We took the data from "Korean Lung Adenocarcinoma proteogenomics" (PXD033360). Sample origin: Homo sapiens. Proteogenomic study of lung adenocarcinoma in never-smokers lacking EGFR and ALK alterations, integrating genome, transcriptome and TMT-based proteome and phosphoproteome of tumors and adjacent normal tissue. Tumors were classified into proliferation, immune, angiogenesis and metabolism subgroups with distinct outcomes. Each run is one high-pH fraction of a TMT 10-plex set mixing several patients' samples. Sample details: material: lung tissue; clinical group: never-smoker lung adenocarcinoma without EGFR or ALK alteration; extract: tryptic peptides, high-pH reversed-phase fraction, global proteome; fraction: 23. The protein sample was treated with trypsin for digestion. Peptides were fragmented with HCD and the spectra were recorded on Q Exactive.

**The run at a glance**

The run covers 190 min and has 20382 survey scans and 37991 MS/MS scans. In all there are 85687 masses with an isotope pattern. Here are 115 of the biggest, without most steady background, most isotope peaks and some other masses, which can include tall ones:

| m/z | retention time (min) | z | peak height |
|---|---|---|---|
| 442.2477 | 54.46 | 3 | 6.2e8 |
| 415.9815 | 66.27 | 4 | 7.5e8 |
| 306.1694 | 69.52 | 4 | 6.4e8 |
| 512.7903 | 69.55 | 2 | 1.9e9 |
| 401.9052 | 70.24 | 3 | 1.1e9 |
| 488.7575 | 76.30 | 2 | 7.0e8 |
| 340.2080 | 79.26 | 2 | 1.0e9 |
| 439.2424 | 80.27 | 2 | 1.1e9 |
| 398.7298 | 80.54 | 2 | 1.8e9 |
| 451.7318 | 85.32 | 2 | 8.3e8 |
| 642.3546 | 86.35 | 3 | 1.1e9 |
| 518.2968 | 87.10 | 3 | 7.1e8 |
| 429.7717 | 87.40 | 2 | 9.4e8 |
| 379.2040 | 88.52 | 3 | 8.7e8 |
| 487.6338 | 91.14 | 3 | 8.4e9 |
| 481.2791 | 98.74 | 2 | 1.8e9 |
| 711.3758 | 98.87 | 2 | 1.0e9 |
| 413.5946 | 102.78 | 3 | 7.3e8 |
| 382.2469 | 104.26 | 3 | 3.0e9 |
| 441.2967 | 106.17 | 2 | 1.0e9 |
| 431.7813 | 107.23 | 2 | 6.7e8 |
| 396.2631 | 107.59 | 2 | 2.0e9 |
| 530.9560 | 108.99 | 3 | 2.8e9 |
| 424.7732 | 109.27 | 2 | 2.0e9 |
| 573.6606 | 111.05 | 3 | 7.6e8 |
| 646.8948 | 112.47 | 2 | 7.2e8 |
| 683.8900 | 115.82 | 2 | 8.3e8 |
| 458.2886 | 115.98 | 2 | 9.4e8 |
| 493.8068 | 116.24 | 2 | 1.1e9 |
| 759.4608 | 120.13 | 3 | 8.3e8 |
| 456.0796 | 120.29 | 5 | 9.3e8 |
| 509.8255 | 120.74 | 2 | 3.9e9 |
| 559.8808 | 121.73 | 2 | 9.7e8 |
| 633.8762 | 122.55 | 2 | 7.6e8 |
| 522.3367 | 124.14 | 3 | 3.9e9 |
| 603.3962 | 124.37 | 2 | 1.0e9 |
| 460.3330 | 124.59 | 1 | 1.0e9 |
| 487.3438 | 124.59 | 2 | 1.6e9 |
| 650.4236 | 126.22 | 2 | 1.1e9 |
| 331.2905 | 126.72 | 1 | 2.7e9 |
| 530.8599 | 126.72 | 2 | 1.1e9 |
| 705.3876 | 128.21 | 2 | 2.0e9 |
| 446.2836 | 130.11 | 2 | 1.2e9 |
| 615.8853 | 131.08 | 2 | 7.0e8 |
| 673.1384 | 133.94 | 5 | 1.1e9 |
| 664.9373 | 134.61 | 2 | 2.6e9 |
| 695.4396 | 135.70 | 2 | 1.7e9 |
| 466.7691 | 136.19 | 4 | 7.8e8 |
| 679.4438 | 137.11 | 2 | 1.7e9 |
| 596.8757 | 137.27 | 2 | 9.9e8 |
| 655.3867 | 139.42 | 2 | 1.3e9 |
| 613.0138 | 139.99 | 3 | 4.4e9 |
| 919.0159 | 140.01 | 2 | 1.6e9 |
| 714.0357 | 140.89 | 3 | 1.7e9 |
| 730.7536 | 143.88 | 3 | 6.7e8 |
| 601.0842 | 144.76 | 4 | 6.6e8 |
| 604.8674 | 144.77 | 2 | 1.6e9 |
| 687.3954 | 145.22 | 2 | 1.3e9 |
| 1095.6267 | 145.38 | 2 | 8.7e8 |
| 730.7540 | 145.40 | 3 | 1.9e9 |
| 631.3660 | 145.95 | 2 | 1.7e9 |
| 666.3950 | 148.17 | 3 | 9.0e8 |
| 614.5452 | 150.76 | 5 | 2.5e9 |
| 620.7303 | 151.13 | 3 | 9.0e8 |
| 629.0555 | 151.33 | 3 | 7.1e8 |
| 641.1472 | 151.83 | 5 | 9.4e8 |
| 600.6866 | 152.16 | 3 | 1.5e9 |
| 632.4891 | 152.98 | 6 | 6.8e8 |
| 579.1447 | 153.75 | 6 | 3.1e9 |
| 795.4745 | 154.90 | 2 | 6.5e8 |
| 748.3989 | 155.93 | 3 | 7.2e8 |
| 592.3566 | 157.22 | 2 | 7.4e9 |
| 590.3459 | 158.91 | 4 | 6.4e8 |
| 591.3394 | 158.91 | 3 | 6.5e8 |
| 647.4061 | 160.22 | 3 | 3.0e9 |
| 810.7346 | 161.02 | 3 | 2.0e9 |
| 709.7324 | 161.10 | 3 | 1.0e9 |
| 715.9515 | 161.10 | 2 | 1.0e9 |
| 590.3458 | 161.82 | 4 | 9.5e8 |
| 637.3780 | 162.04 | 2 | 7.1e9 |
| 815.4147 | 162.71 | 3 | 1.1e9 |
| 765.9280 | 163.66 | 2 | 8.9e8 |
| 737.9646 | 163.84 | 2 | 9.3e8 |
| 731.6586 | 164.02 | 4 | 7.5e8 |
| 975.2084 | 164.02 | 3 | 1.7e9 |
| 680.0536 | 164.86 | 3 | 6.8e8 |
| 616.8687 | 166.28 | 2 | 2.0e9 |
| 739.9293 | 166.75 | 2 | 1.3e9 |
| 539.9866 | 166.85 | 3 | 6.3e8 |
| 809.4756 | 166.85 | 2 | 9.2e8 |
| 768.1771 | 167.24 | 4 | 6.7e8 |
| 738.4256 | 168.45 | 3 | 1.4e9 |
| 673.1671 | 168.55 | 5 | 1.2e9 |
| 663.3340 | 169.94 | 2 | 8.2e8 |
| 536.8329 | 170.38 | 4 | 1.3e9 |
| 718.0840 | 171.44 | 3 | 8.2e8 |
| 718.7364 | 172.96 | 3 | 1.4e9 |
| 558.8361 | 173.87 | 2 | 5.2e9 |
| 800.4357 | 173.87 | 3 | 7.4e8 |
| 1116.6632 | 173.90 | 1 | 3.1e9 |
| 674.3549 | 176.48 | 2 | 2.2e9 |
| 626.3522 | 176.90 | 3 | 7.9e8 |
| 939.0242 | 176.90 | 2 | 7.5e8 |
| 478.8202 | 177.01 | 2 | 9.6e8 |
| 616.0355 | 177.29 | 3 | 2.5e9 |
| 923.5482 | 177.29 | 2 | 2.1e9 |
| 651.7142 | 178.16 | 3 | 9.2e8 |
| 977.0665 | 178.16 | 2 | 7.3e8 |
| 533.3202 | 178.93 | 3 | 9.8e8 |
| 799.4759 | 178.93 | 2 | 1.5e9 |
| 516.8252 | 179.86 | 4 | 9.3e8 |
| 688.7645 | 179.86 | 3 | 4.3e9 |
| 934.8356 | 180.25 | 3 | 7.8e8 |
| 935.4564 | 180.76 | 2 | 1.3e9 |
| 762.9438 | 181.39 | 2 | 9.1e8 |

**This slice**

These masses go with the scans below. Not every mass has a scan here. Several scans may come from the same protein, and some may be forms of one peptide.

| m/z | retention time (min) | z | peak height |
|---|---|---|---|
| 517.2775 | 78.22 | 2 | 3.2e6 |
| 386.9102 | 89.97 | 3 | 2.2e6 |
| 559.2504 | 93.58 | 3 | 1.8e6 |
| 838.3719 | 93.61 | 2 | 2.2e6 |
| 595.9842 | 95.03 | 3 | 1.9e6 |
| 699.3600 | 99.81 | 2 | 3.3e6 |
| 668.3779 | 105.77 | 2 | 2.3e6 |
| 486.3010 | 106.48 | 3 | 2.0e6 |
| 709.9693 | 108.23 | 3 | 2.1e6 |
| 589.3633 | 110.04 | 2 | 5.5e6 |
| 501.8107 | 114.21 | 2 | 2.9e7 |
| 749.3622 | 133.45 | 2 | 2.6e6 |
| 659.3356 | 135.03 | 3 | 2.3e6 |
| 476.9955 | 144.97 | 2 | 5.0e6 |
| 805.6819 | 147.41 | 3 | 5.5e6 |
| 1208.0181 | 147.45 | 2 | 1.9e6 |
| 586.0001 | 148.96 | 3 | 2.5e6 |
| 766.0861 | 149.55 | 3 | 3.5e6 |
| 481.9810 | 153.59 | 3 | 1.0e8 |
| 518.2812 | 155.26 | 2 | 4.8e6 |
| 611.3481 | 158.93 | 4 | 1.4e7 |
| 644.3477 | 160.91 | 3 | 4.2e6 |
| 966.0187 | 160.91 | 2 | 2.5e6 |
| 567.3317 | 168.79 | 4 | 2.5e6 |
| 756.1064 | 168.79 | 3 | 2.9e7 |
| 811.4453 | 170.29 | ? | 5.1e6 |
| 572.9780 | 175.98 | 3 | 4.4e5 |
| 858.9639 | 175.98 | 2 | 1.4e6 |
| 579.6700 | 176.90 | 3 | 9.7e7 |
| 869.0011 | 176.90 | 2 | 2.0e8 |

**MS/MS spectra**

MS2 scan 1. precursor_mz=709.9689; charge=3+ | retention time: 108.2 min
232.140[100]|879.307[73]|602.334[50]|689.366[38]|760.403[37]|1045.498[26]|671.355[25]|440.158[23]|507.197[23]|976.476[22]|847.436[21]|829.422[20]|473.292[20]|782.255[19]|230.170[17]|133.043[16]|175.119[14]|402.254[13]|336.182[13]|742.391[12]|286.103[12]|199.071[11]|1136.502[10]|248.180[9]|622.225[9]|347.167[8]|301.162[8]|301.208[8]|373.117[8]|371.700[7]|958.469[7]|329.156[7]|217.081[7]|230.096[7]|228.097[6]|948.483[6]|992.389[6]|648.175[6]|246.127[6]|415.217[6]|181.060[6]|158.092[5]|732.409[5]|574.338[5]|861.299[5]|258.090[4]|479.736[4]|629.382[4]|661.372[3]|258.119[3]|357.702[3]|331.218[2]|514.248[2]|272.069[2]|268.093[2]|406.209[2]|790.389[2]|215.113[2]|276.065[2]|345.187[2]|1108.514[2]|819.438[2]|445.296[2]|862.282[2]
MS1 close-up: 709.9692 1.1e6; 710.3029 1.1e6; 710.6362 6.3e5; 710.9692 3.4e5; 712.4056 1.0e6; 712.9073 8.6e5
Peptide matches:
* [+229.1629]-ATAESASEC[+57.0215]LPC[+57.0215]DC[+57.0215]N[+0.9840]GR (confidence 99%)
Protein: Laminin subunit gamma-1 (LAMC1, P11047)
What each peak is:
  175.12 y1
  232.14 y2
  347.17 y3
  507.20 y4
  622.23 y5
  782.26 y6
  879.31 y7
  440.16 y7 2+
  992.39 y8
  301.21 b1
  402.25 b2
  473.29 b3
  602.33 b4
  689.37 b5
  760.40 b6
  847.44 b7
  976.48 b8
  1136.50 b9
  158.09 y1-NH3
  215.11 y2-NH3
  329.16 y3-H2O
  861.30 y7-H2O
  862.28 y7-NH3
  671.36 b5-H2O
  742.39 b6-H2O
  829.42 b7-H2O
  958.47 b8-H2O
  445.30 a3
  574.34 a4
  661.37 a5
  732.41 a6
  819.44 a7
  948.48 a8
  1108.51 a9
  199.07 internal-ES-H2O
  217.08 internal-ES
  230.10 internal-PC[+57.0215]-CO
  258.09 internal-PC[+57.0215]
  276.07 internal-C[+57.0215]D
  373.12 internal-PC[+57.0215]D
  648.18 internal-PC[+57.0215]DC[+57.0215]N[+0.9840]
  133.04 C(cam) immonium
  230.17 intact tag

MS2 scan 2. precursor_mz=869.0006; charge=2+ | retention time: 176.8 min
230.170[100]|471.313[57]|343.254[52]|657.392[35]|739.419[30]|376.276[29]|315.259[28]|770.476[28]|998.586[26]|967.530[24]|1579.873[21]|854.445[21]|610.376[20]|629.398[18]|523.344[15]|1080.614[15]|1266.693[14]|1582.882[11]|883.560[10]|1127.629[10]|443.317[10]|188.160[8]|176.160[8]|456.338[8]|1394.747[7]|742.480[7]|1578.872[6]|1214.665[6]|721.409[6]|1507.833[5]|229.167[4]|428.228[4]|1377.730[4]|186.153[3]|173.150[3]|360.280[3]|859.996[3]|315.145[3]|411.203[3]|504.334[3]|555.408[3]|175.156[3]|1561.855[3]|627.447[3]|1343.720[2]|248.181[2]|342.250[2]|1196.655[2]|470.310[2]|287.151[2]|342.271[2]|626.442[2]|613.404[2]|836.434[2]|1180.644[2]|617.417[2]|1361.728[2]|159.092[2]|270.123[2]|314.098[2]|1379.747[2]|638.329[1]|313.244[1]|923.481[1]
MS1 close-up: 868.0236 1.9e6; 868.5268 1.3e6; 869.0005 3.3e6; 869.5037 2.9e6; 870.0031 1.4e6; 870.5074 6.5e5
Peptide matches:
* [+229.1629]-LQWLLDESFK[+229.1629] (confidence 99%)
Protein: Endoplasmic reticulum aminopeptidase 1 (ERAP1, Q9NZ08)
What each peak is:
  376.28 y1
  523.34 y2
  610.38 y3
  739.42 y4
  854.45 y5
  967.53 y6
  1080.61 y7
  1266.69 y8
  1394.75 y9
  343.25 b1
  471.31 b2
  657.39 b3
  770.48 b4
  883.56 b5
  998.59 b6
  1127.63 b7
  1214.67 b8
  1361.73 b9
  721.41 y4-H2O
  836.43 y5-H2O
  1377.73 y9-NH3
  1196.66 b8-H2O
  1343.72 b9-H2O
  315.26 a1
  443.32 a2
  629.40 a3
  742.48 a4
  860.00 precursor-H2O 2+
  287.15 internal-QW-CO
  315.15 internal-QW
  428.23 internal-QWL
  159.09 W immonium
  230.17 intact tag

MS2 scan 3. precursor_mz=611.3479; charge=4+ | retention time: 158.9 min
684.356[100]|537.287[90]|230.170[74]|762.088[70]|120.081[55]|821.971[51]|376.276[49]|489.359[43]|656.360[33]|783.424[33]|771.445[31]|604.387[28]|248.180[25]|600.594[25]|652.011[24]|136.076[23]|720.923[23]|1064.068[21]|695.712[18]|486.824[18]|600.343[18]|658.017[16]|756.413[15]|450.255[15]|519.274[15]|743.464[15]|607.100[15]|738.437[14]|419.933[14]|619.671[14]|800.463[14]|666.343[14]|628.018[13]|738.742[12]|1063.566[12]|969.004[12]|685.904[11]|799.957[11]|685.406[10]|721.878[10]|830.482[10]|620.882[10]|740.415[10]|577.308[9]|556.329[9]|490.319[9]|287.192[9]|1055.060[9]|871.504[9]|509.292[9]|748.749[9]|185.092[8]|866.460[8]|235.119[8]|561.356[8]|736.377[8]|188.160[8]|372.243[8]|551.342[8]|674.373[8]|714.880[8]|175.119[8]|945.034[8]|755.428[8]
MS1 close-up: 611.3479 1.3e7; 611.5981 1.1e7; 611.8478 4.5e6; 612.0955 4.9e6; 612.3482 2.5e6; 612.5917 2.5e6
Peptide matches:
* [+229.1629]-GYSFVTTAEREIVRDIK[+229.1629] (confidence 99%)
Protein: Actin, aortic smooth muscle (ACTA2, P62736) (or a close relative)
What each peak is:
  376.28 y1
  489.36 y2
  604.39 y3
  486.82 y6 2+
  551.34 y7 2+
  419.93 y8 3+
  830.48 y12 2+
  287.19 b1
  450.26 b2
  537.29 b3
  684.36 b4
  783.42 b5
  652.01 b15 3+
  743.46 y4-NH3
  620.88 y8-NH3 2+
  685.41 y9-NH3 2+
  720.92 y10-NH3 2+
  771.45 y11-NH3 2+
  821.97 y12-NH3 2+
  871.50 y13-NH3 2+
  945.03 y14-NH3 2+
  519.27 b3-H2O
  666.34 b4-H2O
  866.46 b6-H2O
  969.00 b15-NH3 2+
  509.29 a3
  656.36 a4
  755.43 a5
  120.08 F immonium
  136.08 Y immonium
  230.17 intact tag
  685.90 y9-NH3 2+ iso1

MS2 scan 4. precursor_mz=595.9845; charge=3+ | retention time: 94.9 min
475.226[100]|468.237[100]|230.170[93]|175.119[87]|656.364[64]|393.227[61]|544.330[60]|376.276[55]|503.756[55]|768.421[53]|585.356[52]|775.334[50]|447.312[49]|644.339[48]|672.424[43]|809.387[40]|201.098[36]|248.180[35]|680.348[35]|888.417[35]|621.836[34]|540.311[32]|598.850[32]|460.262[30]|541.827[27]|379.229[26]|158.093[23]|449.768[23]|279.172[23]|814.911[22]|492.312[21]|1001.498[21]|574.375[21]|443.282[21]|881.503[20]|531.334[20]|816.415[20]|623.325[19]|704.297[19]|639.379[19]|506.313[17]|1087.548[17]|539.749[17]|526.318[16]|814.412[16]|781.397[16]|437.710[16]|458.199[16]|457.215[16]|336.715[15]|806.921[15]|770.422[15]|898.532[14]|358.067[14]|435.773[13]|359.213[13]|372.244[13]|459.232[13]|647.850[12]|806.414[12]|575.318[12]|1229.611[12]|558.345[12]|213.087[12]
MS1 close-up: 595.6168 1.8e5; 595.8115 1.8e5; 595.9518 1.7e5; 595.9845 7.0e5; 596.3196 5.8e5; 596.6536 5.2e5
Peptide matches:
* [+229.1629]-NGRVEIIANDQGN[+0.9840]R (confidence 95%)
Protein: Endoplasmic reticulum chaperone BiP (HSPA5, P11021)
What each peak is:
  175.12 y1
  475.23 y4
  704.30 y6
  775.33 y7
  888.42 y8
  1001.50 y9
  1229.61 y11
  279.17 b3 2+
  393.23 b5 2+
  898.53 b6
  449.77 b6 2+
  506.31 b7 2+
  541.83 b8 2+
  598.85 b9 2+
  656.36 b10 2+
  806.41 b13 2+
  158.09 y1-NH3
  457.22 y4-H2O
  458.20 y4-NH3
  540.31 b3-NH3
  639.38 b4-NH3
  768.42 b5-NH3
  881.50 b6-NH3
  647.85 b10-NH3 2+
  230.17 intact tag
  806.92 b13 2+ iso1

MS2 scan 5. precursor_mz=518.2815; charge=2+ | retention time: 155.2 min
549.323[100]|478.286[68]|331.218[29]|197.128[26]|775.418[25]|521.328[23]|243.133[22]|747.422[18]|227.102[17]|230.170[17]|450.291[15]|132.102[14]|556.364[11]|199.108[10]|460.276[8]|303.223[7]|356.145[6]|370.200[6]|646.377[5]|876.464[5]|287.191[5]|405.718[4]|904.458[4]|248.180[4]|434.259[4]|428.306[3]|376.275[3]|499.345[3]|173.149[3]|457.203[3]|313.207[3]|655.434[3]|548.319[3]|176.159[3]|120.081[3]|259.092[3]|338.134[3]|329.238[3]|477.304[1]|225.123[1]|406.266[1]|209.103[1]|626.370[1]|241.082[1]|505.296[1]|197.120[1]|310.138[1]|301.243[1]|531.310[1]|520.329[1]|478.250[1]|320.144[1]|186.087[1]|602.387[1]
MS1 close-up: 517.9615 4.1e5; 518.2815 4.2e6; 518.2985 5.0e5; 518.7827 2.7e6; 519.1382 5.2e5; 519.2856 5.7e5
Peptide matches:
* [+229.1629]-TFAPEEI (confidence 98%)
Protein: Endoplasmic reticulum chaperone BiP (HSPA5, P11021)
What each peak is:
  132.10 y1
  331.22 b1
  478.29 b2
  549.32 b3
  646.38 b4
  775.42 b5
  904.46 b6
  243.13 y2-H2O
  460.28 b2-H2O
  531.31 b3-H2O
  303.22 a1
  450.29 a2
  521.33 a3
  747.42 a5
  876.46 a6
  199.11 internal-PE-CO
  227.10 internal-PE
  241.08 internal-EE-H2O
  259.09 internal-EE
  338.13 internal-PEE-H2O
  356.15 internal-PEE
  120.08 F immonium
  230.17 intact tag

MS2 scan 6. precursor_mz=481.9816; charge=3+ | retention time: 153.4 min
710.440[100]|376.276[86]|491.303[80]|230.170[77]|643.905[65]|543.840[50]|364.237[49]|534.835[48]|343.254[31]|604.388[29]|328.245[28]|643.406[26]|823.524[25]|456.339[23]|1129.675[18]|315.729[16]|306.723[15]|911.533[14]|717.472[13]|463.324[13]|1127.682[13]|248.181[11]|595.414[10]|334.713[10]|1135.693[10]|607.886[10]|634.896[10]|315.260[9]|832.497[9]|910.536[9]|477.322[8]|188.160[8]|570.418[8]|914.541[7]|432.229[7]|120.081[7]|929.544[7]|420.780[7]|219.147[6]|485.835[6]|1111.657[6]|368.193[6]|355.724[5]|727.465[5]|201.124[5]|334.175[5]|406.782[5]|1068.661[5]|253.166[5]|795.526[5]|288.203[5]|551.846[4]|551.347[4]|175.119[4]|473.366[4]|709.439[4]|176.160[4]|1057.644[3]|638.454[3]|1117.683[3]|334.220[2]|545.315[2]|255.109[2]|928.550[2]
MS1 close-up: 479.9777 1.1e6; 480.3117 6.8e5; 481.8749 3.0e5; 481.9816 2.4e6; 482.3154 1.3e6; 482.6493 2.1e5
Peptide matches:
* [+229.1629]-LLRDLIDK[+229.1629] (confidence 99%)
Protein: Endoplasmic reticulum aminopeptidase 1 (ERAP1, Q9NZ08)
What each peak is:
  376.28 y1
  491.30 y2
  604.39 y3
  717.47 y4
  832.50 y5
  551.35 y7 2+
  343.25 b1
  456.34 b2
  306.72 b3 2+
  727.47 b4
  364.24 b4 2+
  420.78 b5 2+
  477.32 b6 2+
  1068.66 b7
  534.84 b7 2+
  595.41 b3-NH3
  710.44 b4-NH3
  355.72 b4-NH3 2+
  823.52 b5-NH3
  315.26 a1
  230.17 intact tag
  551.85 y7 2+ iso1

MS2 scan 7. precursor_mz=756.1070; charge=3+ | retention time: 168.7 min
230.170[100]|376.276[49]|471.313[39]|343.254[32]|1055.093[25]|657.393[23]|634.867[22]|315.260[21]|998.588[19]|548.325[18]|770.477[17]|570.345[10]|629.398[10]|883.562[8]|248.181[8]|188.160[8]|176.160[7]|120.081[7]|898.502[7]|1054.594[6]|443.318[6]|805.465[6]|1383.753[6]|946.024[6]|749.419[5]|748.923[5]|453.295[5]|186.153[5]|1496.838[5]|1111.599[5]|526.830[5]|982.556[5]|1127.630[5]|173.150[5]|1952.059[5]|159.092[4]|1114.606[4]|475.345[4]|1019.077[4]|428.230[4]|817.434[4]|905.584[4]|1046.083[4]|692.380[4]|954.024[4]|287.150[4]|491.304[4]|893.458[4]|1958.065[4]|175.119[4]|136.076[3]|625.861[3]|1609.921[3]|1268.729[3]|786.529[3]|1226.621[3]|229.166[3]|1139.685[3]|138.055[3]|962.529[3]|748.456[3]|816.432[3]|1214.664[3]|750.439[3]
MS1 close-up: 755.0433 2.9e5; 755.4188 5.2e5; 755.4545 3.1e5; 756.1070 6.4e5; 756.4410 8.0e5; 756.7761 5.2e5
Against scan 2, the neutral mass is about 529.31 Da heavier. The peaks in common include scan 2's b2, b3, b4, b5, b6, b7, b8 and y1. Moved by the same mass: that scan's y3 to 1139.69 (y6 here), y4 to 1268.73 (y7 here), y5 to 1383.75 (y8 here), y6 to 1496.84 (y9 here), y7 to 1609.92 (y10 here).
Peptide matches:
* [+229.1629]-LQWLLDESFK[+229.1629]GDK[+229.1629] (confidence 99%)
Protein: Endoplasmic reticulum aminopeptidase 1 (ERAP1, Q9NZ08)
What each peak is:
  376.28 y1
  491.30 y2
  548.33 y3
  905.58 y4
  453.30 y4 2+
  526.83 y5 2+
  1139.69 y6
  570.35 y6 2+
  1268.73 y7
  634.87 y7 2+
  1383.75 y8
  692.38 y8 2+
  1496.84 y9
  748.92 y9 2+
  1609.92 y10
  805.47 y10 2+
  898.50 y11 2+
  962.53 y12 2+
  343.25 b1
  471.31 b2
  657.39 b3
  770.48 b4
  883.56 b5
  998.59 b6
  1127.63 b7
  1214.66 b8
  946.02 b12 2+
  625.86 y7-H2O 2+
  954.02 y12-NH3 2+
  315.26 a1
  443.32 a2
  629.40 a3
  750.44 precursor-NH3 3+
  428.23 internal-QWL
  120.08 F immonium
  159.09 W immonium
  230.17 intact tag
  749.42 y9 2+ iso1

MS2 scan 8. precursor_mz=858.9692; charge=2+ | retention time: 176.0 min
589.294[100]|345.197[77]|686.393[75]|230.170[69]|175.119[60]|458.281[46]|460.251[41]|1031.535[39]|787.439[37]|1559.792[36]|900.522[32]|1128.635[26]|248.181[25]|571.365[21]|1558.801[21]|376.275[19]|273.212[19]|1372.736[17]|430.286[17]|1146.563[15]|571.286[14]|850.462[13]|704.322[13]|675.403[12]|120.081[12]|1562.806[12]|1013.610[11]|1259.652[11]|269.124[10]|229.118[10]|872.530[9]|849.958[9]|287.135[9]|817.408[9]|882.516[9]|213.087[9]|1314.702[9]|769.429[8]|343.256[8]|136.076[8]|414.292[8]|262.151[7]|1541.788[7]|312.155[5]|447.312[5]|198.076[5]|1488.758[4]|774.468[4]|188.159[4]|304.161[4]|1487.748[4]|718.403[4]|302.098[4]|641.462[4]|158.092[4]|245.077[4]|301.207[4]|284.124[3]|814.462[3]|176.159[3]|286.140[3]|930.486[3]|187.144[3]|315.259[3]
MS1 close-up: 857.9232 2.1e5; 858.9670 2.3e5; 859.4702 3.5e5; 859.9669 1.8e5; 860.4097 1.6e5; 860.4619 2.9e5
Peptide matches:
* [+229.1629]-DLLDTLIDEGVER (confidence 90%)
Protein: Macrophage-stimulating protein receptor (MST1R, Q04912)
What each peak is:
  175.12 y1
  304.16 y2
  460.25 y4
  589.29 y5
  704.32 y6
  817.41 y7
  930.49 y8
  1031.54 y9
  1146.56 y10
  1259.65 y11
  1372.74 y12
  345.20 b1
  458.28 b2
  571.37 b3
  686.39 b4
  787.44 b5
  900.52 b6
  1013.61 b7
  1128.64 b8
  1314.70 b10
  158.09 y1-NH3
  287.14 y2-NH3
  571.29 y5-H2O
  769.43 b5-H2O
  882.52 b6-H2O
  430.29 a2
  872.53 a6
  849.96 precursor-H2O 2+
  229.12 internal-LD
  245.08 internal-DE
  286.14 internal-EGV
  302.10 internal-DEG
  230.17 intact tag
  850.46 precursor-H2O 2+ iso1

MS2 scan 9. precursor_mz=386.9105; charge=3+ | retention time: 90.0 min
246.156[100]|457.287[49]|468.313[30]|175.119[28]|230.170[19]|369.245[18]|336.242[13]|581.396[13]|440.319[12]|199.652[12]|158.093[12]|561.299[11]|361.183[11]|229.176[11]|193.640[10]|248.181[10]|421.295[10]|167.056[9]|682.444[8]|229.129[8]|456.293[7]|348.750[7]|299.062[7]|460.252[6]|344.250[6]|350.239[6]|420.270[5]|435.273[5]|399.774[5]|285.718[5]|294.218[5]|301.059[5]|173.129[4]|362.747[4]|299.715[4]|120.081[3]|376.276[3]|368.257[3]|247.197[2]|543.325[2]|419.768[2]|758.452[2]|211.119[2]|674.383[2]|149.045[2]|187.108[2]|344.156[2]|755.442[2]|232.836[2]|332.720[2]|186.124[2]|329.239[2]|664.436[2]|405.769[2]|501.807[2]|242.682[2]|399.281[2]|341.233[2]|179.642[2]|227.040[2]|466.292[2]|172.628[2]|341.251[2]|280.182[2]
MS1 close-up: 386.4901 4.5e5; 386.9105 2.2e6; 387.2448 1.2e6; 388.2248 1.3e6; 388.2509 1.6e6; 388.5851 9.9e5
Peptide matches:
* [+229.1629]-RVLTVDAR (confidence 99%)
Protein: sn-1-specific diacylglycerol lipase ABHD11 (ABHD11, Q8NFV4)
What each peak is:
  175.12 y1
  246.16 y2
  361.18 y3
  460.25 y4
  561.30 y5
  674.38 y6
  193.64 b1 2+
  299.72 b3 2+
  350.24 b4 2+
  399.77 b5 2+
  457.29 b6 2+
  158.09 y1-NH3
  229.13 y2-NH3
  344.16 y3-NH3
  755.44 y7-H2O
  468.31 b2-NH3
  581.40 b3-NH3
  682.44 b4-NH3
  341.23 b4-H2O 2+
  230.17 intact tag

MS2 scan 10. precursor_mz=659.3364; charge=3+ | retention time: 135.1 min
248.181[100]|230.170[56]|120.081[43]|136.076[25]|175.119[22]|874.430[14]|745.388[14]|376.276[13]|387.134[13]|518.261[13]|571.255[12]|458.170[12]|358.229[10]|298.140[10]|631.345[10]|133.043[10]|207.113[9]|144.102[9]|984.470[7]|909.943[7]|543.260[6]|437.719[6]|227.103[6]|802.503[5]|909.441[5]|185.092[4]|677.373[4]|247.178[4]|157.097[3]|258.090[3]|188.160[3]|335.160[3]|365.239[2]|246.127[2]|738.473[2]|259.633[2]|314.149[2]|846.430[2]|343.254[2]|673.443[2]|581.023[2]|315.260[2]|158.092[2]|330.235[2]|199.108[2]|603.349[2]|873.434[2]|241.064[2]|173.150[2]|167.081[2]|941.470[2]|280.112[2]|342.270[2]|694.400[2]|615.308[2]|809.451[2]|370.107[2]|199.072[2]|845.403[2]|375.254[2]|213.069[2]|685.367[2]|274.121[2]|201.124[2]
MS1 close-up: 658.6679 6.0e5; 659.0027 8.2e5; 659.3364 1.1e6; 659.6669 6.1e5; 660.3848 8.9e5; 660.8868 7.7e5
Peptide matches:
* [+229.1629]-QC[+57.0215]LNEVC[+57.0215]FYSLRR selected as M+2 (confidence 99%)
Protein: Microfibrillar-associated protein 2 (MFAP2, P55001)
What each peak is:
  175.12 y1
  694.40 y5
  615.31 y9 2+
  358.23 b1
  518.26 b2
  631.35 b3
  745.39 b4
  874.43 b5
  158.09 y1-NH3
  677.37 y5-NH3
  984.47 y7-NH3
  330.24 a1
  603.35 a3
  846.43 a5
  120.08 F immonium
  133.04 C(cam) immonium
  136.08 Y immonium
  230.17 intact tag

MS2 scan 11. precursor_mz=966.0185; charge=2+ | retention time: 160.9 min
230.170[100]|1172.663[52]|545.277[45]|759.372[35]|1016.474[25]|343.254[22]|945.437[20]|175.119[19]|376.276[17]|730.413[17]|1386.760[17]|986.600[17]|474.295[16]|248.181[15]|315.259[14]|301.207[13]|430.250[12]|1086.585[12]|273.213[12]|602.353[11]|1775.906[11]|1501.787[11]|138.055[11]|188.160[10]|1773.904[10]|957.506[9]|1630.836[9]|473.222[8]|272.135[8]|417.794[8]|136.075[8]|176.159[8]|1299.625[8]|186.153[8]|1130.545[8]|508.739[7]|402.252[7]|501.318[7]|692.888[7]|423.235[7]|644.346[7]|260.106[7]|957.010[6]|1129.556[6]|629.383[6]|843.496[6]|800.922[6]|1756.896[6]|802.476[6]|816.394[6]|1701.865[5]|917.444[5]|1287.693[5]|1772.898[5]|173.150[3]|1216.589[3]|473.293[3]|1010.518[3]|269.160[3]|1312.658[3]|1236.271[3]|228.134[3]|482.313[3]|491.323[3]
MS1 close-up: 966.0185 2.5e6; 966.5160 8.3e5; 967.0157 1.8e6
Peptide matches:
* [+229.1629]-AEDVDGEALSTLVLNR (confidence 99%)
Protein: 60 kDa heat shock protein, mitochondrial (HSPD1, P10809)
What each peak is:
  175.12 y1
  501.32 y4
  802.48 y7
  986.60 y9
  1172.66 y11
  1287.69 y12
  1386.76 y13
  1501.79 y14
  1630.84 y15
  301.21 b1
  430.25 b2
  545.28 b3
  644.35 b4
  759.37 b5
  816.39 b6
  945.44 b7
  1016.47 b8
  1129.56 b9
  1216.59 b10
  272.14 y2-NH3
  1299.63 b11-H2O
  273.21 a1
  917.44 a7
  957.01 precursor-H2O 2+
  957.51 precursor-NH3 2+
  228.13 internal-LN
  230.17 intact tag

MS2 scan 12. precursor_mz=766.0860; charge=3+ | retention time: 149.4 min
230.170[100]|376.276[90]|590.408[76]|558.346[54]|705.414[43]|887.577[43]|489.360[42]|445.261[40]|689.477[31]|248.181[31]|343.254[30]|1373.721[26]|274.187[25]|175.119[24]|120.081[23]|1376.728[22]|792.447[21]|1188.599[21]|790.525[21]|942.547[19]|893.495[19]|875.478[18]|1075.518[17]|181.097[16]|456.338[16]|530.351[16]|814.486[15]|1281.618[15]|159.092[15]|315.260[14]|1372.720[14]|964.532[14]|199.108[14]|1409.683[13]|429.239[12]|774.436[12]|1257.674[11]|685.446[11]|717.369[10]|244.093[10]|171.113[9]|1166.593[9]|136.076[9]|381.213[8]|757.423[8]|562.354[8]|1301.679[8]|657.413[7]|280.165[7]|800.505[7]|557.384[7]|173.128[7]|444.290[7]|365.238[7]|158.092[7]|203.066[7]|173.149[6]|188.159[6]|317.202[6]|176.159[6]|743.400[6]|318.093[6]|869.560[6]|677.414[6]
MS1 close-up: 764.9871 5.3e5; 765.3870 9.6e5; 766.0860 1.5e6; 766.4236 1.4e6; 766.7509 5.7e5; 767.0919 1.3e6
Peptide matches:
* [+229.1629]-SQIFSTASDN[+0.9840]QPTVTIK[+229.1629] (confidence 95%)
Protein: Endoplasmic reticulum chaperone BiP (HSPA5, P11021)
What each peak is:
  376.28 y1
  489.36 y2
  590.41 y3
  689.48 y4
  790.53 y5
  887.58 y6
  444.29 y6 2+
  317.20 b1
  445.26 b2
  558.35 b3
  705.41 b4
  792.45 b5
  893.50 b6
  964.53 b7
  1166.59 b9
  1281.62 b10
  1409.68 b11
  869.56 y6-H2O
  774.44 b5-H2O
  875.48 b6-H2O
  530.35 a3
  171.11 internal-PT-CO
  181.10 internal-PT-H2O
  199.11 internal-PT
  203.07 internal-SD
  244.09 internal-N[+0.9840]Q
  318.09 internal-SDN[+0.9840]
  120.08 F immonium
  230.17 intact tag

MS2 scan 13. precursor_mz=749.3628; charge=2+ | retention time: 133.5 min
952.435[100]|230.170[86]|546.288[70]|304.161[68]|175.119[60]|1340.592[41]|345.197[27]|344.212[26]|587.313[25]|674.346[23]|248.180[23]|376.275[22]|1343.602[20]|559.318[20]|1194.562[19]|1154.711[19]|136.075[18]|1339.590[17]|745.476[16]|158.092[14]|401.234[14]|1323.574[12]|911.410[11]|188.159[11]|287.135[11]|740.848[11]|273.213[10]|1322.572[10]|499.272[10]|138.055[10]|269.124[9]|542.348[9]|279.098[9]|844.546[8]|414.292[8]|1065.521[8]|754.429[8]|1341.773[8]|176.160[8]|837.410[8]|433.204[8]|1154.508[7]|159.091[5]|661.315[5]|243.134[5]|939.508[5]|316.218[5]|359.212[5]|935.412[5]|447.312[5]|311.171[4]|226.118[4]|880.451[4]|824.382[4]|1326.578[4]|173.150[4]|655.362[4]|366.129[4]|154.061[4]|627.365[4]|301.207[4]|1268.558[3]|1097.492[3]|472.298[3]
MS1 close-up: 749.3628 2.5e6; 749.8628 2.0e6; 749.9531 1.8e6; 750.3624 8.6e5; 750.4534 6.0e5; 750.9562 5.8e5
Peptide matches:
* [+229.1629]-NGWSYDIEER (confidence 99%)
Protein: NADH dehydrogenase [ubiquinone] iron-sulfur protein 4, mitochondrial (NDUFS4, O43181)
What each peak is:
  175.12 y1
  304.16 y2
  433.20 y3
  546.29 y4
  661.32 y5
  824.38 y6
  911.41 y7
  1097.49 y8
  1154.51 y9
  344.21 b1
  401.23 b2
  587.31 b3
  674.35 b4
  837.41 b5
  952.44 b6
  1065.52 b7
  1194.56 b8
  158.09 y1-NH3
  287.14 y2-NH3
  935.41 b6-NH3
  316.22 a1
  559.32 a3
  740.85 precursor-NH3 2+
  243.13 internal-IE
  279.10 internal-YD
  366.13 internal-SYD
  136.08 Y immonium
  159.09 W immonium
  230.17 intact tag

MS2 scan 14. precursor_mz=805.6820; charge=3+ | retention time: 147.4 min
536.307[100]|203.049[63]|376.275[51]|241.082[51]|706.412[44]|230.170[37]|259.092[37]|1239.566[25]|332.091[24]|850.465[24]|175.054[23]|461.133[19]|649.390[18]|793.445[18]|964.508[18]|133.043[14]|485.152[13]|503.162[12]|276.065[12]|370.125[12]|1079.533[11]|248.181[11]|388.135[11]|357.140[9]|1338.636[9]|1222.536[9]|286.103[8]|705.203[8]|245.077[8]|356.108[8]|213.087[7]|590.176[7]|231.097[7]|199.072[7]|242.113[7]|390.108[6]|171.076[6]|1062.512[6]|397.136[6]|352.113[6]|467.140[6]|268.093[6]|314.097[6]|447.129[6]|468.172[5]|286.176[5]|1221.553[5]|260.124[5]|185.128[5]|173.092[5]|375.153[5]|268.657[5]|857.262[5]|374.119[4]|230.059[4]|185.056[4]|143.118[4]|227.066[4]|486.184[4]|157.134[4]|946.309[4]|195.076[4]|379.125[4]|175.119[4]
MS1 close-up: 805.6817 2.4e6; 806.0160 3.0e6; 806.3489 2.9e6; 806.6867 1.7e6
Peptide matches:
* [+42.0106]-C[+57.0215]EEEDSTALVC[+57.0215]DNGSGLC[+57.0215]K[+229.1629] (confidence 99%)
Protein: Actin, aortic smooth muscle (ACTA2, P62736)
What each peak is:
  376.28 y1
  536.31 y2
  268.66 y2 2+
  649.39 y3
  706.41 y4
  793.45 y5
  850.47 y6
  964.51 y7
  1079.53 y8
  1239.57 y9
  1338.64 y10
  203.05 b1
  332.09 b2
  461.13 b3
  590.18 b4
  705.20 b5
  1062.51 y8-NH3
  1221.55 y9-H2O
  1222.54 y9-NH3
  946.31 b8-H2O
  175.05 a1
  157.13 internal-AL-CO
  173.09 internal-TA
  185.13 internal-AL
  227.07 internal-ED-H2O
  231.10 internal-EE-CO
  241.08 internal-EE-H2O
  242.11 internal-STA-H2O
  245.08 internal-ED
  259.09 internal-EE
  260.12 internal-STA
  276.07 internal-C[+57.0215]D
  286.18 internal-TAL
  356.11 internal-EED-H2O
  370.13 internal-EEE-H2O
  374.12 internal-EED
  375.15 internal-DSTA
  388.14 internal-EEE
  390.11 internal-C[+57.0215]DN
  447.13 internal-C[+57.0215]DNG
  503.16 internal-EEED
  133.04 C(cam) immonium
  230.17 intact tag

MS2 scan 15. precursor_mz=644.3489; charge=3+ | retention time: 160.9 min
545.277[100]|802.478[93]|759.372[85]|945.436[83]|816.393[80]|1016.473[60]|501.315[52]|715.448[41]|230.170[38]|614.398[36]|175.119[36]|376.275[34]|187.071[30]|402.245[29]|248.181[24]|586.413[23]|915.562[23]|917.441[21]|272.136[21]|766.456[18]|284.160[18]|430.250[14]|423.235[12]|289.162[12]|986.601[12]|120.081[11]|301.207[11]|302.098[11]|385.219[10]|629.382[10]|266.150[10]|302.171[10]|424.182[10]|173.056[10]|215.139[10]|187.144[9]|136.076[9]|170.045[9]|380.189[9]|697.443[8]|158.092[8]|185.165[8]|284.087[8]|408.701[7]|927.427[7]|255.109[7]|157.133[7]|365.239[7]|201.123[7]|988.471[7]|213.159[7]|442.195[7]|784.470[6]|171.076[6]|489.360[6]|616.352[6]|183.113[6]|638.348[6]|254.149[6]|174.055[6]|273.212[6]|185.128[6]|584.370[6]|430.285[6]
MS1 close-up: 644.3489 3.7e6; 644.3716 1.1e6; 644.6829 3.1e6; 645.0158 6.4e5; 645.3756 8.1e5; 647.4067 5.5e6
Same neutral mass as scan 11, in a different charge state and at about the same time. The peaks in common include scan 11's b5, b6, b7, b8, y1, y4, y7 and y9.
Peptide matches:
* [+229.1629]-AEDVDGEALSTLVLNR (confidence 99%)
Protein: 60 kDa heat shock protein, mitochondrial (HSPD1, P10809)
What each peak is:
  175.12 y1
  289.16 y2
  402.25 y3
  501.32 y4
  614.40 y5
  715.45 y6
  802.48 y7
  915.56 y8
  986.60 y9
  301.21 b1
  430.25 b2
  545.28 b3
  759.37 b5
  816.39 b6
  945.44 b7
  1016.47 b8
  158.09 y1-NH3
  272.14 y2-NH3
  385.22 y3-NH3
  784.47 y7-H2O
  927.43 b7-H2O
  273.21 a1
  917.44 a7
  638.35 precursor-H2O 3+
  157.13 internal-AL-CO
  173.06 internal-DG
  183.11 internal-LS-H2O
  185.13 internal-AL
  185.17 internal-LV-CO
  187.07 internal-GE
  187.14 internal-TL-CO
  201.12 internal-LS
  213.16 internal-LV
  215.14 internal-TL
  284.09 internal-DGE-H2O
  284.16 internal-LST-H2O
  302.10 internal-DGE
  302.17 internal-LST
  230.17 intact tag

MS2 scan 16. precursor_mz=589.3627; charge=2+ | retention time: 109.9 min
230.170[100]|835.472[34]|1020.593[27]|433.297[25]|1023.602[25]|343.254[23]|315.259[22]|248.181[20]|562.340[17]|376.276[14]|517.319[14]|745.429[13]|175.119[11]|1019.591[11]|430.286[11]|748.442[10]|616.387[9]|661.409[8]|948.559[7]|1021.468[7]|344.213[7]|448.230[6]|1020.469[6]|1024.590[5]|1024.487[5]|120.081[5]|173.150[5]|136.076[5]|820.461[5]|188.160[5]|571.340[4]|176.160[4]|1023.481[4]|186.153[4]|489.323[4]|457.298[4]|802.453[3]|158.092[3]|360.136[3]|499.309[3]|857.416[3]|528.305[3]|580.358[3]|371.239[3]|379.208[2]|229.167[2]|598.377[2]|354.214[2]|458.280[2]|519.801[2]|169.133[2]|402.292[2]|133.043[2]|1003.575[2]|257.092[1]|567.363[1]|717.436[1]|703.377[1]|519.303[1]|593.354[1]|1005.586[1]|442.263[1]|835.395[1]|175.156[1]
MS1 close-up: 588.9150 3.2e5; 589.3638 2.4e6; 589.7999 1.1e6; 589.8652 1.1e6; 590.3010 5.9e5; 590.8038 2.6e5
Peptide matches:
* [+229.1629]-ISSVEGK[+229.1629] (confidence 99%)
Protein: Protein O-mannosyl-transferase TMTC3 (TMTC3, Q6ZXV5)
What each peak is:
  376.28 y1
  433.30 y2
  562.34 y3
  661.41 y4
  748.44 y5
  835.47 y6
  343.25 b1
  430.29 b2
  517.32 b3
  616.39 b4
  745.43 b5
  802.45 b6
  499.31 b3-H2O
  598.38 b4-H2O
  315.26 a1
  402.29 a2
  489.32 a3
  717.44 a5
  580.36 precursor-H2O 2+
  230.17 intact tag

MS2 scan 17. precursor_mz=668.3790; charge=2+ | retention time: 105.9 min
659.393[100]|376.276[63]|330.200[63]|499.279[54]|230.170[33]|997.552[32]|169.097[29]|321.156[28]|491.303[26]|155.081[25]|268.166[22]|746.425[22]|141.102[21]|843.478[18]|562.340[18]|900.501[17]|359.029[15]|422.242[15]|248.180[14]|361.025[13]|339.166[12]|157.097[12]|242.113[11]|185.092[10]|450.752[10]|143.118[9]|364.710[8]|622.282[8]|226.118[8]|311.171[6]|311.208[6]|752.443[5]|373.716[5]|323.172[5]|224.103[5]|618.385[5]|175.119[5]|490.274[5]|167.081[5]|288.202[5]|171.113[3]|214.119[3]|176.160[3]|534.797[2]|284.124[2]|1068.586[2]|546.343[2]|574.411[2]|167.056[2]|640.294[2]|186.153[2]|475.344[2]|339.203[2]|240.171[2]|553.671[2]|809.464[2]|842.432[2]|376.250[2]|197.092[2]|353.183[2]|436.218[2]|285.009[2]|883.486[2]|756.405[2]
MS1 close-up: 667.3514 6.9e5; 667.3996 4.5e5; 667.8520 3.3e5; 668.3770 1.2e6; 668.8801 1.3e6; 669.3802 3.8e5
Peptide matches:
* GLPAPGPSPADK[+229.1629] (confidence 99%)
Protein: Actin nucleation-promoting factor WAS (WAS, P42768)
What each peak is:
  376.28 y1
  491.30 y2
  562.34 y3
  659.39 y4
  746.43 y5
  843.48 y6
  422.24 y6 2+
  900.50 y7
  450.75 y7 2+
  997.55 y8
  499.28 y8 2+
  1068.59 y9
  534.80 y9 2+
  171.11 b2
  268.17 b3
  339.20 b4
  490.27 y8-H2O 2+
  756.41 b9-H2O
  143.12 a2
  240.17 a3
  311.21 a4
  141.10 internal-PA-CO
  155.08 internal-PG
  157.10 internal-PS-CO
  167.08 internal-PS-H2O
  169.10 internal-PA
  185.09 internal-PS
  224.10 internal-GPS-H2O
  226.12 internal-APG
  242.11 internal-GPS
  284.12 internal-PAD
  323.17 internal-PAPG
  339.17 internal-PGPS
  353.18 internal-PSPA
  436.22 internal-PGPSP
  230.17 intact tag

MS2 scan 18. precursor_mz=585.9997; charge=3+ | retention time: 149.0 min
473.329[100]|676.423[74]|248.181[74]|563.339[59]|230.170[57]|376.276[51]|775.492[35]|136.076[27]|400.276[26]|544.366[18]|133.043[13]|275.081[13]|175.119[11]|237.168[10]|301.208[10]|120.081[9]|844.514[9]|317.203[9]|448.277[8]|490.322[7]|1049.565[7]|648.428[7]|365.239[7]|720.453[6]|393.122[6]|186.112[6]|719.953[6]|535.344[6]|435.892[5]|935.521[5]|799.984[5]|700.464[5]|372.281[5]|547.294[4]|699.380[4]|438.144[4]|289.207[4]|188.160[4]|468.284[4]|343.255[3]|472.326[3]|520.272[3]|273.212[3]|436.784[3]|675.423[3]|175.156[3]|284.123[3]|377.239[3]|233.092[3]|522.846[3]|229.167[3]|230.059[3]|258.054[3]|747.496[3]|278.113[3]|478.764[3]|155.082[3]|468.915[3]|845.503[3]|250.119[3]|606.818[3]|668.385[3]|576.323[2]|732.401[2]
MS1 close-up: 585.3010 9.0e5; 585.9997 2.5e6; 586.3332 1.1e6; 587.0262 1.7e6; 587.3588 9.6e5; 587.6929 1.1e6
Peptide matches:
* [+229.1629]-AVYLVC[+57.0215]NYAPK[+229.1629] (confidence 99%)
Protein: Peptidase inhibitor 15 (PI15, O43692)
What each peak is:
  376.28 y1
  473.33 y2
  237.17 y2 2+
  544.37 y3
  301.21 b1
  400.28 b2
  563.34 b3
  676.42 b4
  775.49 b5
  935.52 b6
  1049.57 b7
  273.21 a1
  372.28 a2
  535.34 a3
  648.43 a4
  747.50 a5
  250.12 internal-NY-CO
  275.08 internal-C[+57.0215]N
  278.11 internal-NY
  438.14 internal-C[+57.0215]NY
  133.04 C(cam) immonium
  136.08 Y immonium
  230.17 intact tag

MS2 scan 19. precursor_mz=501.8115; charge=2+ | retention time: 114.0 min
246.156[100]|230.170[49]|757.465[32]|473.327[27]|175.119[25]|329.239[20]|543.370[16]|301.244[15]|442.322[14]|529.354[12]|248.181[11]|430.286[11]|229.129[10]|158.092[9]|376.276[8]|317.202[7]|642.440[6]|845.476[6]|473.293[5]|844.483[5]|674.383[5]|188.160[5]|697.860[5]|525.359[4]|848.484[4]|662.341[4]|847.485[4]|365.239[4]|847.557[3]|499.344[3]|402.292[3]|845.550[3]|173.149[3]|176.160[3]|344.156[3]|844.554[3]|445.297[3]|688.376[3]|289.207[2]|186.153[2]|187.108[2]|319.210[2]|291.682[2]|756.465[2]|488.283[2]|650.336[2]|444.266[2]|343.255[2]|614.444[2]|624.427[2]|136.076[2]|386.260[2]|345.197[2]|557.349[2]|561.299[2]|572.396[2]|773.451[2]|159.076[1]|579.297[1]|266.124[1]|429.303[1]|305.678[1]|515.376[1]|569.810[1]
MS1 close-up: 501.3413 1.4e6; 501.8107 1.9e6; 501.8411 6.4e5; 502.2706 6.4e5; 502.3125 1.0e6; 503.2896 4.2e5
Relative to scan 9, the neutral mass is about 156.10 Da lighter. The peaks in common include that scan's y1, y2, y5 and y6.
Peptide matches:
* [+229.1629]-VLTVDAR (confidence 99%)
Protein: sn-1-specific diacylglycerol lipase ABHD11 (ABHD11, Q8NFV4)
What each peak is:
  175.12 y1
  246.16 y2
  561.30 y5
  674.38 y6
  329.24 b1
  442.32 b2
  543.37 b3
  642.44 b4
  757.47 b5
  158.09 y1-NH3
  229.13 y2-NH3
  344.16 y3-NH3
  525.36 b3-H2O
  624.43 b4-H2O
  301.24 a1
  515.38 a3
  614.44 a4
  230.17 intact tag

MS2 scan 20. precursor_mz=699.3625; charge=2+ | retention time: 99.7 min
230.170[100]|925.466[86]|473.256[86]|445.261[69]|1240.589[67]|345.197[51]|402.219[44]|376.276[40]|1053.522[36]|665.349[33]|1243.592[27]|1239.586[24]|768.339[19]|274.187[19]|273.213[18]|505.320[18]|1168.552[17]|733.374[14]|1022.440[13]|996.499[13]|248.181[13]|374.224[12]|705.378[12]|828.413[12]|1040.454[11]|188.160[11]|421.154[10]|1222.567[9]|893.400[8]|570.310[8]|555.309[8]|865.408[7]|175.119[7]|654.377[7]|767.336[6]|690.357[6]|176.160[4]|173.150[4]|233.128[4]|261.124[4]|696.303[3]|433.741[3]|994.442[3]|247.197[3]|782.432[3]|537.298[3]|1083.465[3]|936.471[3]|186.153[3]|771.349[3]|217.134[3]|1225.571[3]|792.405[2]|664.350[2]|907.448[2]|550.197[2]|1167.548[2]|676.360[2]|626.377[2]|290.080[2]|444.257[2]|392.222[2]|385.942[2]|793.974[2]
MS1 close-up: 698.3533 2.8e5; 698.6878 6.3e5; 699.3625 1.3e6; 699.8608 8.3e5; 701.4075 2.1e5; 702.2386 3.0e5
Peptide matches:
* [+229.1629]-DGAPYC[+57.0215]EK[+229.1629] (confidence 99%)
Protein: Actin-binding LIM protein 1 (ABLIM1, O14639)
What each peak is:
  376.28 y1
  505.32 y2
  665.35 y3
  828.41 y4
  925.47 y5
  996.50 y6
  1053.52 y7
  345.20 b1
  402.22 b2
  473.26 b3
  570.31 b4
  733.37 b5
  893.40 b6
  1022.44 b7
  907.45 y5-H2O
  374.22 a2
  445.26 a3
  705.38 a5
  865.41 a6
  690.36 precursor-H2O 2+
  233.13 internal-PY-CO
  261.12 internal-PY
  290.08 internal-C[+57.0215]E
  421.15 internal-PYC[+57.0215]
  550.20 internal-PYC[+57.0215]E
  230.17 intact tag

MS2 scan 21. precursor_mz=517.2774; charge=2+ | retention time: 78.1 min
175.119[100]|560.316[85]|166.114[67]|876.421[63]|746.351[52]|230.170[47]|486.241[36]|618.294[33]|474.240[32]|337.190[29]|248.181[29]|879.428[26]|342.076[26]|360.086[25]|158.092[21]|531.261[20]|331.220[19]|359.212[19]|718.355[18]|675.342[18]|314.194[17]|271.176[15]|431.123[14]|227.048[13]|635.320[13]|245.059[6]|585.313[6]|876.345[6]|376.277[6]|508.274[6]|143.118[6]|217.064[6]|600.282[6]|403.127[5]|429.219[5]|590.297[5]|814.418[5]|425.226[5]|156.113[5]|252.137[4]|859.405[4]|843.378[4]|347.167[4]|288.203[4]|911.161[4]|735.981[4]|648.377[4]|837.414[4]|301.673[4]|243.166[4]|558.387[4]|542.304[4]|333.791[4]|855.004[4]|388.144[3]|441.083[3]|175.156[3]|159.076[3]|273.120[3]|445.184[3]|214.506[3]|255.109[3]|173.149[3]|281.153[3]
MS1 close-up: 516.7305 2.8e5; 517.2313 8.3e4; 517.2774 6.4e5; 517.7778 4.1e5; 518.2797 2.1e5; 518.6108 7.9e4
Peptide matches:
* [+229.1629]-EN[+0.9840]GSQLR (confidence 99%)
Protein: Endoplasmic reticulum aminopeptidase 1 (ERAP1, Q9NZ08)
What each peak is:
  175.12 y1
  288.20 y2
  560.32 y5
  675.34 y6
  359.21 b1
  474.24 b2
  531.26 b3
  618.29 b4
  746.35 b5
  158.09 y1-NH3
  271.18 y2-NH3
  542.30 y5-H2O
  600.28 b4-H2O
  331.22 a1
  590.30 a4
  718.36 a5
  508.27 precursor-H2O 2+
  255.11 internal-GSQ-H2O
  273.12 internal-GSQ
  388.14 internal-N[+0.9840]GSQ
  230.17 intact tag

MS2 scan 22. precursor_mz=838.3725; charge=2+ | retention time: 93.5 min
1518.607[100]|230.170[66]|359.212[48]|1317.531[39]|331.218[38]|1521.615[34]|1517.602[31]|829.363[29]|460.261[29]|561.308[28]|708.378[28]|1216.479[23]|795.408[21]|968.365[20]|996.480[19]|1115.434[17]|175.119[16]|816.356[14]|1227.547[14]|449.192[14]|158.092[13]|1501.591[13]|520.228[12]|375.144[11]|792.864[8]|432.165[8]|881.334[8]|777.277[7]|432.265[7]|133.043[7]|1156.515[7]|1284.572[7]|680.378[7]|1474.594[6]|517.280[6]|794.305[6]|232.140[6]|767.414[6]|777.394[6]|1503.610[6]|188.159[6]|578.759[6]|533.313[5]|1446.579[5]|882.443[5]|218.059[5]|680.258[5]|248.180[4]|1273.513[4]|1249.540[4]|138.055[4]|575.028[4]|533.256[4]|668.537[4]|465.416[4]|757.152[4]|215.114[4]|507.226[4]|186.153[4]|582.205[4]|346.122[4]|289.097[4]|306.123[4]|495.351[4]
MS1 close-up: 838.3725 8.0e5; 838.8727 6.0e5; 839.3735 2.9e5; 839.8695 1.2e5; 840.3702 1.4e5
Peptide matches:
* [+229.1629]-ETTFSSNC[+57.0215]AGC[+57.0215]GR (confidence 99%)
Protein: Actin-binding LIM protein 1 (ABLIM1, O14639)
What each peak is:
  175.12 y1
  232.14 y2
  449.19 y4
  520.23 y5
  680.26 y6
  794.31 y7
  881.33 y8
  968.37 y9
  1115.43 y10
  1216.48 y11
  1317.53 y12
  359.21 b1
  460.26 b2
  561.31 b3
  708.38 b4
  795.41 b5
  882.44 b6
  996.48 b7
  1156.52 b8
  1227.55 b9
  1284.57 b10
  158.09 y1-NH3
  215.11 y2-NH3
  375.14 y3-NH3
  432.17 y4-NH3
  777.28 y7-NH3
  777.39 b5-H2O
  331.22 a1
  432.27 a2
  533.31 a3
  680.38 a4
  767.41 a5
  829.36 precursor-H2O 2+
  218.06 internal-GC[+57.0215]
  289.10 internal-C[+57.0215]AG
  133.04 C(cam) immonium
  230.17 intact tag

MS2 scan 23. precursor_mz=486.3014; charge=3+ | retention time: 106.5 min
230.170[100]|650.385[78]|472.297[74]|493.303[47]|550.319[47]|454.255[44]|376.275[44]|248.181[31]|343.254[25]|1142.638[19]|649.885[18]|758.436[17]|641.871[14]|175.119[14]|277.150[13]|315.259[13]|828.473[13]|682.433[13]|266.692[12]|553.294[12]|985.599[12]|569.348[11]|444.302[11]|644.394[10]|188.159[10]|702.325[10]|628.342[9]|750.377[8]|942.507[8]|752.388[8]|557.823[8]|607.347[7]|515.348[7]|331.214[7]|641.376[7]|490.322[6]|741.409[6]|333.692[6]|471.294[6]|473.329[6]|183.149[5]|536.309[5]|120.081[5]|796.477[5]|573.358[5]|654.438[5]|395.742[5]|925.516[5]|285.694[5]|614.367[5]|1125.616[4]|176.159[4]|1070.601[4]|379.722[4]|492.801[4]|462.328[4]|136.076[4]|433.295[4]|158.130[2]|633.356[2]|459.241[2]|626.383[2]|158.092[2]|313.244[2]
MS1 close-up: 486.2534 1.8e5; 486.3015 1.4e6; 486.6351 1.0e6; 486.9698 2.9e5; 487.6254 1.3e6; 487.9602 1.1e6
Peptide matches:
* [+229.1629]-LEPLNERK[+229.1629] (confidence 99%)
Protein: Spectrin beta chain, non-erythrocytic 1 (SPTBN1, Q01082)
What each peak is:
  376.28 y1
  266.69 y2 2+
  331.21 y3 2+
  985.60 y6
  493.30 y6 2+
  557.82 y7 2+
  343.25 b1
  472.30 b2
  569.35 b3
  682.43 b4
  796.48 b5
  925.52 b6
  515.35 y2-NH3
  644.39 y3-NH3
  758.44 y4-NH3
  379.72 y4-NH3 2+
  315.26 a1
  444.30 a2
  654.44 a4
  230.17 intact tag

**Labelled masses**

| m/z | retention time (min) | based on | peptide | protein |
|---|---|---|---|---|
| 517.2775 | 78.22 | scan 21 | [+229.1629]-EN[+0.9840]GSQLR | ERAP1 |
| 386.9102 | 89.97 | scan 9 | [+229.1629]-RVLTVDAR | ABHD11 |
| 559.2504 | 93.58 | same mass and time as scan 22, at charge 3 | [+229.1629]-ETTFSSNC[+57.0215]AGC[+57.0215]GR | ABLIM1 |
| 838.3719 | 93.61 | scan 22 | [+229.1629]-ETTFSSNC[+57.0215]AGC[+57.0215]GR | ABLIM1 |
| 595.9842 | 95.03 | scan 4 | [+229.1629]-NGRVEIIANDQGN[+0.9840]R | HSPA5 |
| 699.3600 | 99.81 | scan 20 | [+229.1629]-DGAPYC[+57.0215]EK[+229.1629] | ABLIM1 |
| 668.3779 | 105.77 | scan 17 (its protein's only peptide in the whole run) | GLPAPGPSPADK[+229.1629] | WAS (rests on one peptide) |
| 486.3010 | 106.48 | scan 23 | [+229.1629]-LEPLNERK[+229.1629] | SPTBN1 |
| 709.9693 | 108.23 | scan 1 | [+229.1629]-ATAESASEC[+57.0215]LPC[+57.0215]DC[+57.0215]N[+0.9840]GR | LAMC1 |
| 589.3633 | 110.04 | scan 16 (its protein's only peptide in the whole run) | [+229.1629]-ISSVEGK[+229.1629] | TMTC3 (rests on one peptide) |
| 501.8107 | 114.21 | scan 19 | [+229.1629]-VLTVDAR | ABHD11 |
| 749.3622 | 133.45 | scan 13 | [+229.1629]-NGWSYDIEER | NDUFS4 |
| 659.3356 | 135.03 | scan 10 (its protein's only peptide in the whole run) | [+229.1629]-QC[+57.0215]LNEVC[+57.0215]FYSLRR selected as M+2 | MFAP2 (rests on one peptide) |
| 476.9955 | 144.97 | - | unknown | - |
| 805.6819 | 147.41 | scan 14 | [+42.0106]-C[+57.0215]EEEDSTALVC[+57.0215]DNGSGLC[+57.0215]K[+229.1629] | ACTA2 |
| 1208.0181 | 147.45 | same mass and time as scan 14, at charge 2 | [+42.0106]-C[+57.0215]EEEDSTALVC[+57.0215]DNGSGLC[+57.0215]K[+229.1629] | ACTA2 |
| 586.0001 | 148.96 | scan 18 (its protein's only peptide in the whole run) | [+229.1629]-AVYLVC[+57.0215]NYAPK[+229.1629] | PI15 (rests on one peptide) |
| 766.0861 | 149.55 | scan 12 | [+229.1629]-SQIFSTASDN[+0.9840]QPTVTIK[+229.1629] | HSPA5 |
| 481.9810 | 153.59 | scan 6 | [+229.1629]-LLRDLIDK[+229.1629] | ERAP1 |
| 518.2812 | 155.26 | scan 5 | [+229.1629]-TFAPEEI | HSPA5 |
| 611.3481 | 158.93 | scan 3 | [+229.1629]-GYSFVTTAEREIVRDIK[+229.1629] | ACTA2 (or a close relative) |
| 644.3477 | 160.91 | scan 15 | [+229.1629]-AEDVDGEALSTLVLNR | HSPD1 |
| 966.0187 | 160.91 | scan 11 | [+229.1629]-AEDVDGEALSTLVLNR | HSPD1 |
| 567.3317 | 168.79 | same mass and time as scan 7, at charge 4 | [+229.1629]-LQWLLDESFK[+229.1629]GDK[+229.1629] | ERAP1 |
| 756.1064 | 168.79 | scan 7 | [+229.1629]-LQWLLDESFK[+229.1629]GDK[+229.1629] | ERAP1 |
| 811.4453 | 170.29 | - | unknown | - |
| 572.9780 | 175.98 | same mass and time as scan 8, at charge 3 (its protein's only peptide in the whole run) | [+229.1629]-DLLDTLIDEGVER | MST1R (rests on one peptide) |
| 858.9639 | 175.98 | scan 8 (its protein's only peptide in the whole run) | [+229.1629]-DLLDTLIDEGVER | MST1R (rests on one peptide) |
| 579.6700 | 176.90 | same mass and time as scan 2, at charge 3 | [+229.1629]-LQWLLDESFK[+229.1629] | ERAP1 |
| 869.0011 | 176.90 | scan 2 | [+229.1629]-LQWLLDESFK[+229.1629] | ERAP1 |

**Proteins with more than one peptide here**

- Scans 2, 6, 7 and 21: 4 peptides of Endoplasmic reticulum aminopeptidase 1 (ERAP1, Q9NZ08). These scans cover residues 706-713, 814-826 and 900-906 of its 941 residues.
- Scans 3 and 14: 2 peptides of Actin, aortic smooth muscle (ACTA2, P62736). These scans cover residues 2-20 and 199-215 of its 377 residues. 1 of the peptides could also come from a close relative.
- Scans 4, 5 and 12: 3 peptides of Endoplasmic reticulum chaperone BiP (HSPA5, P11021). These scans cover residues 47-60, 139-145 and 448-464 of its 654 residues.
- Scans 9 and 19: 2 peptides of sn-1-specific diacylglycerol lipase ABHD11 (ABHD11, Q8NFV4). These scans cover residues 87-94 of its 306 residues.
- Scans 20 and 22: 2 peptides of Actin-binding LIM protein 1 (ABLIM1, O14639). These scans cover residues 219-231 and 268-275 of its 778 residues.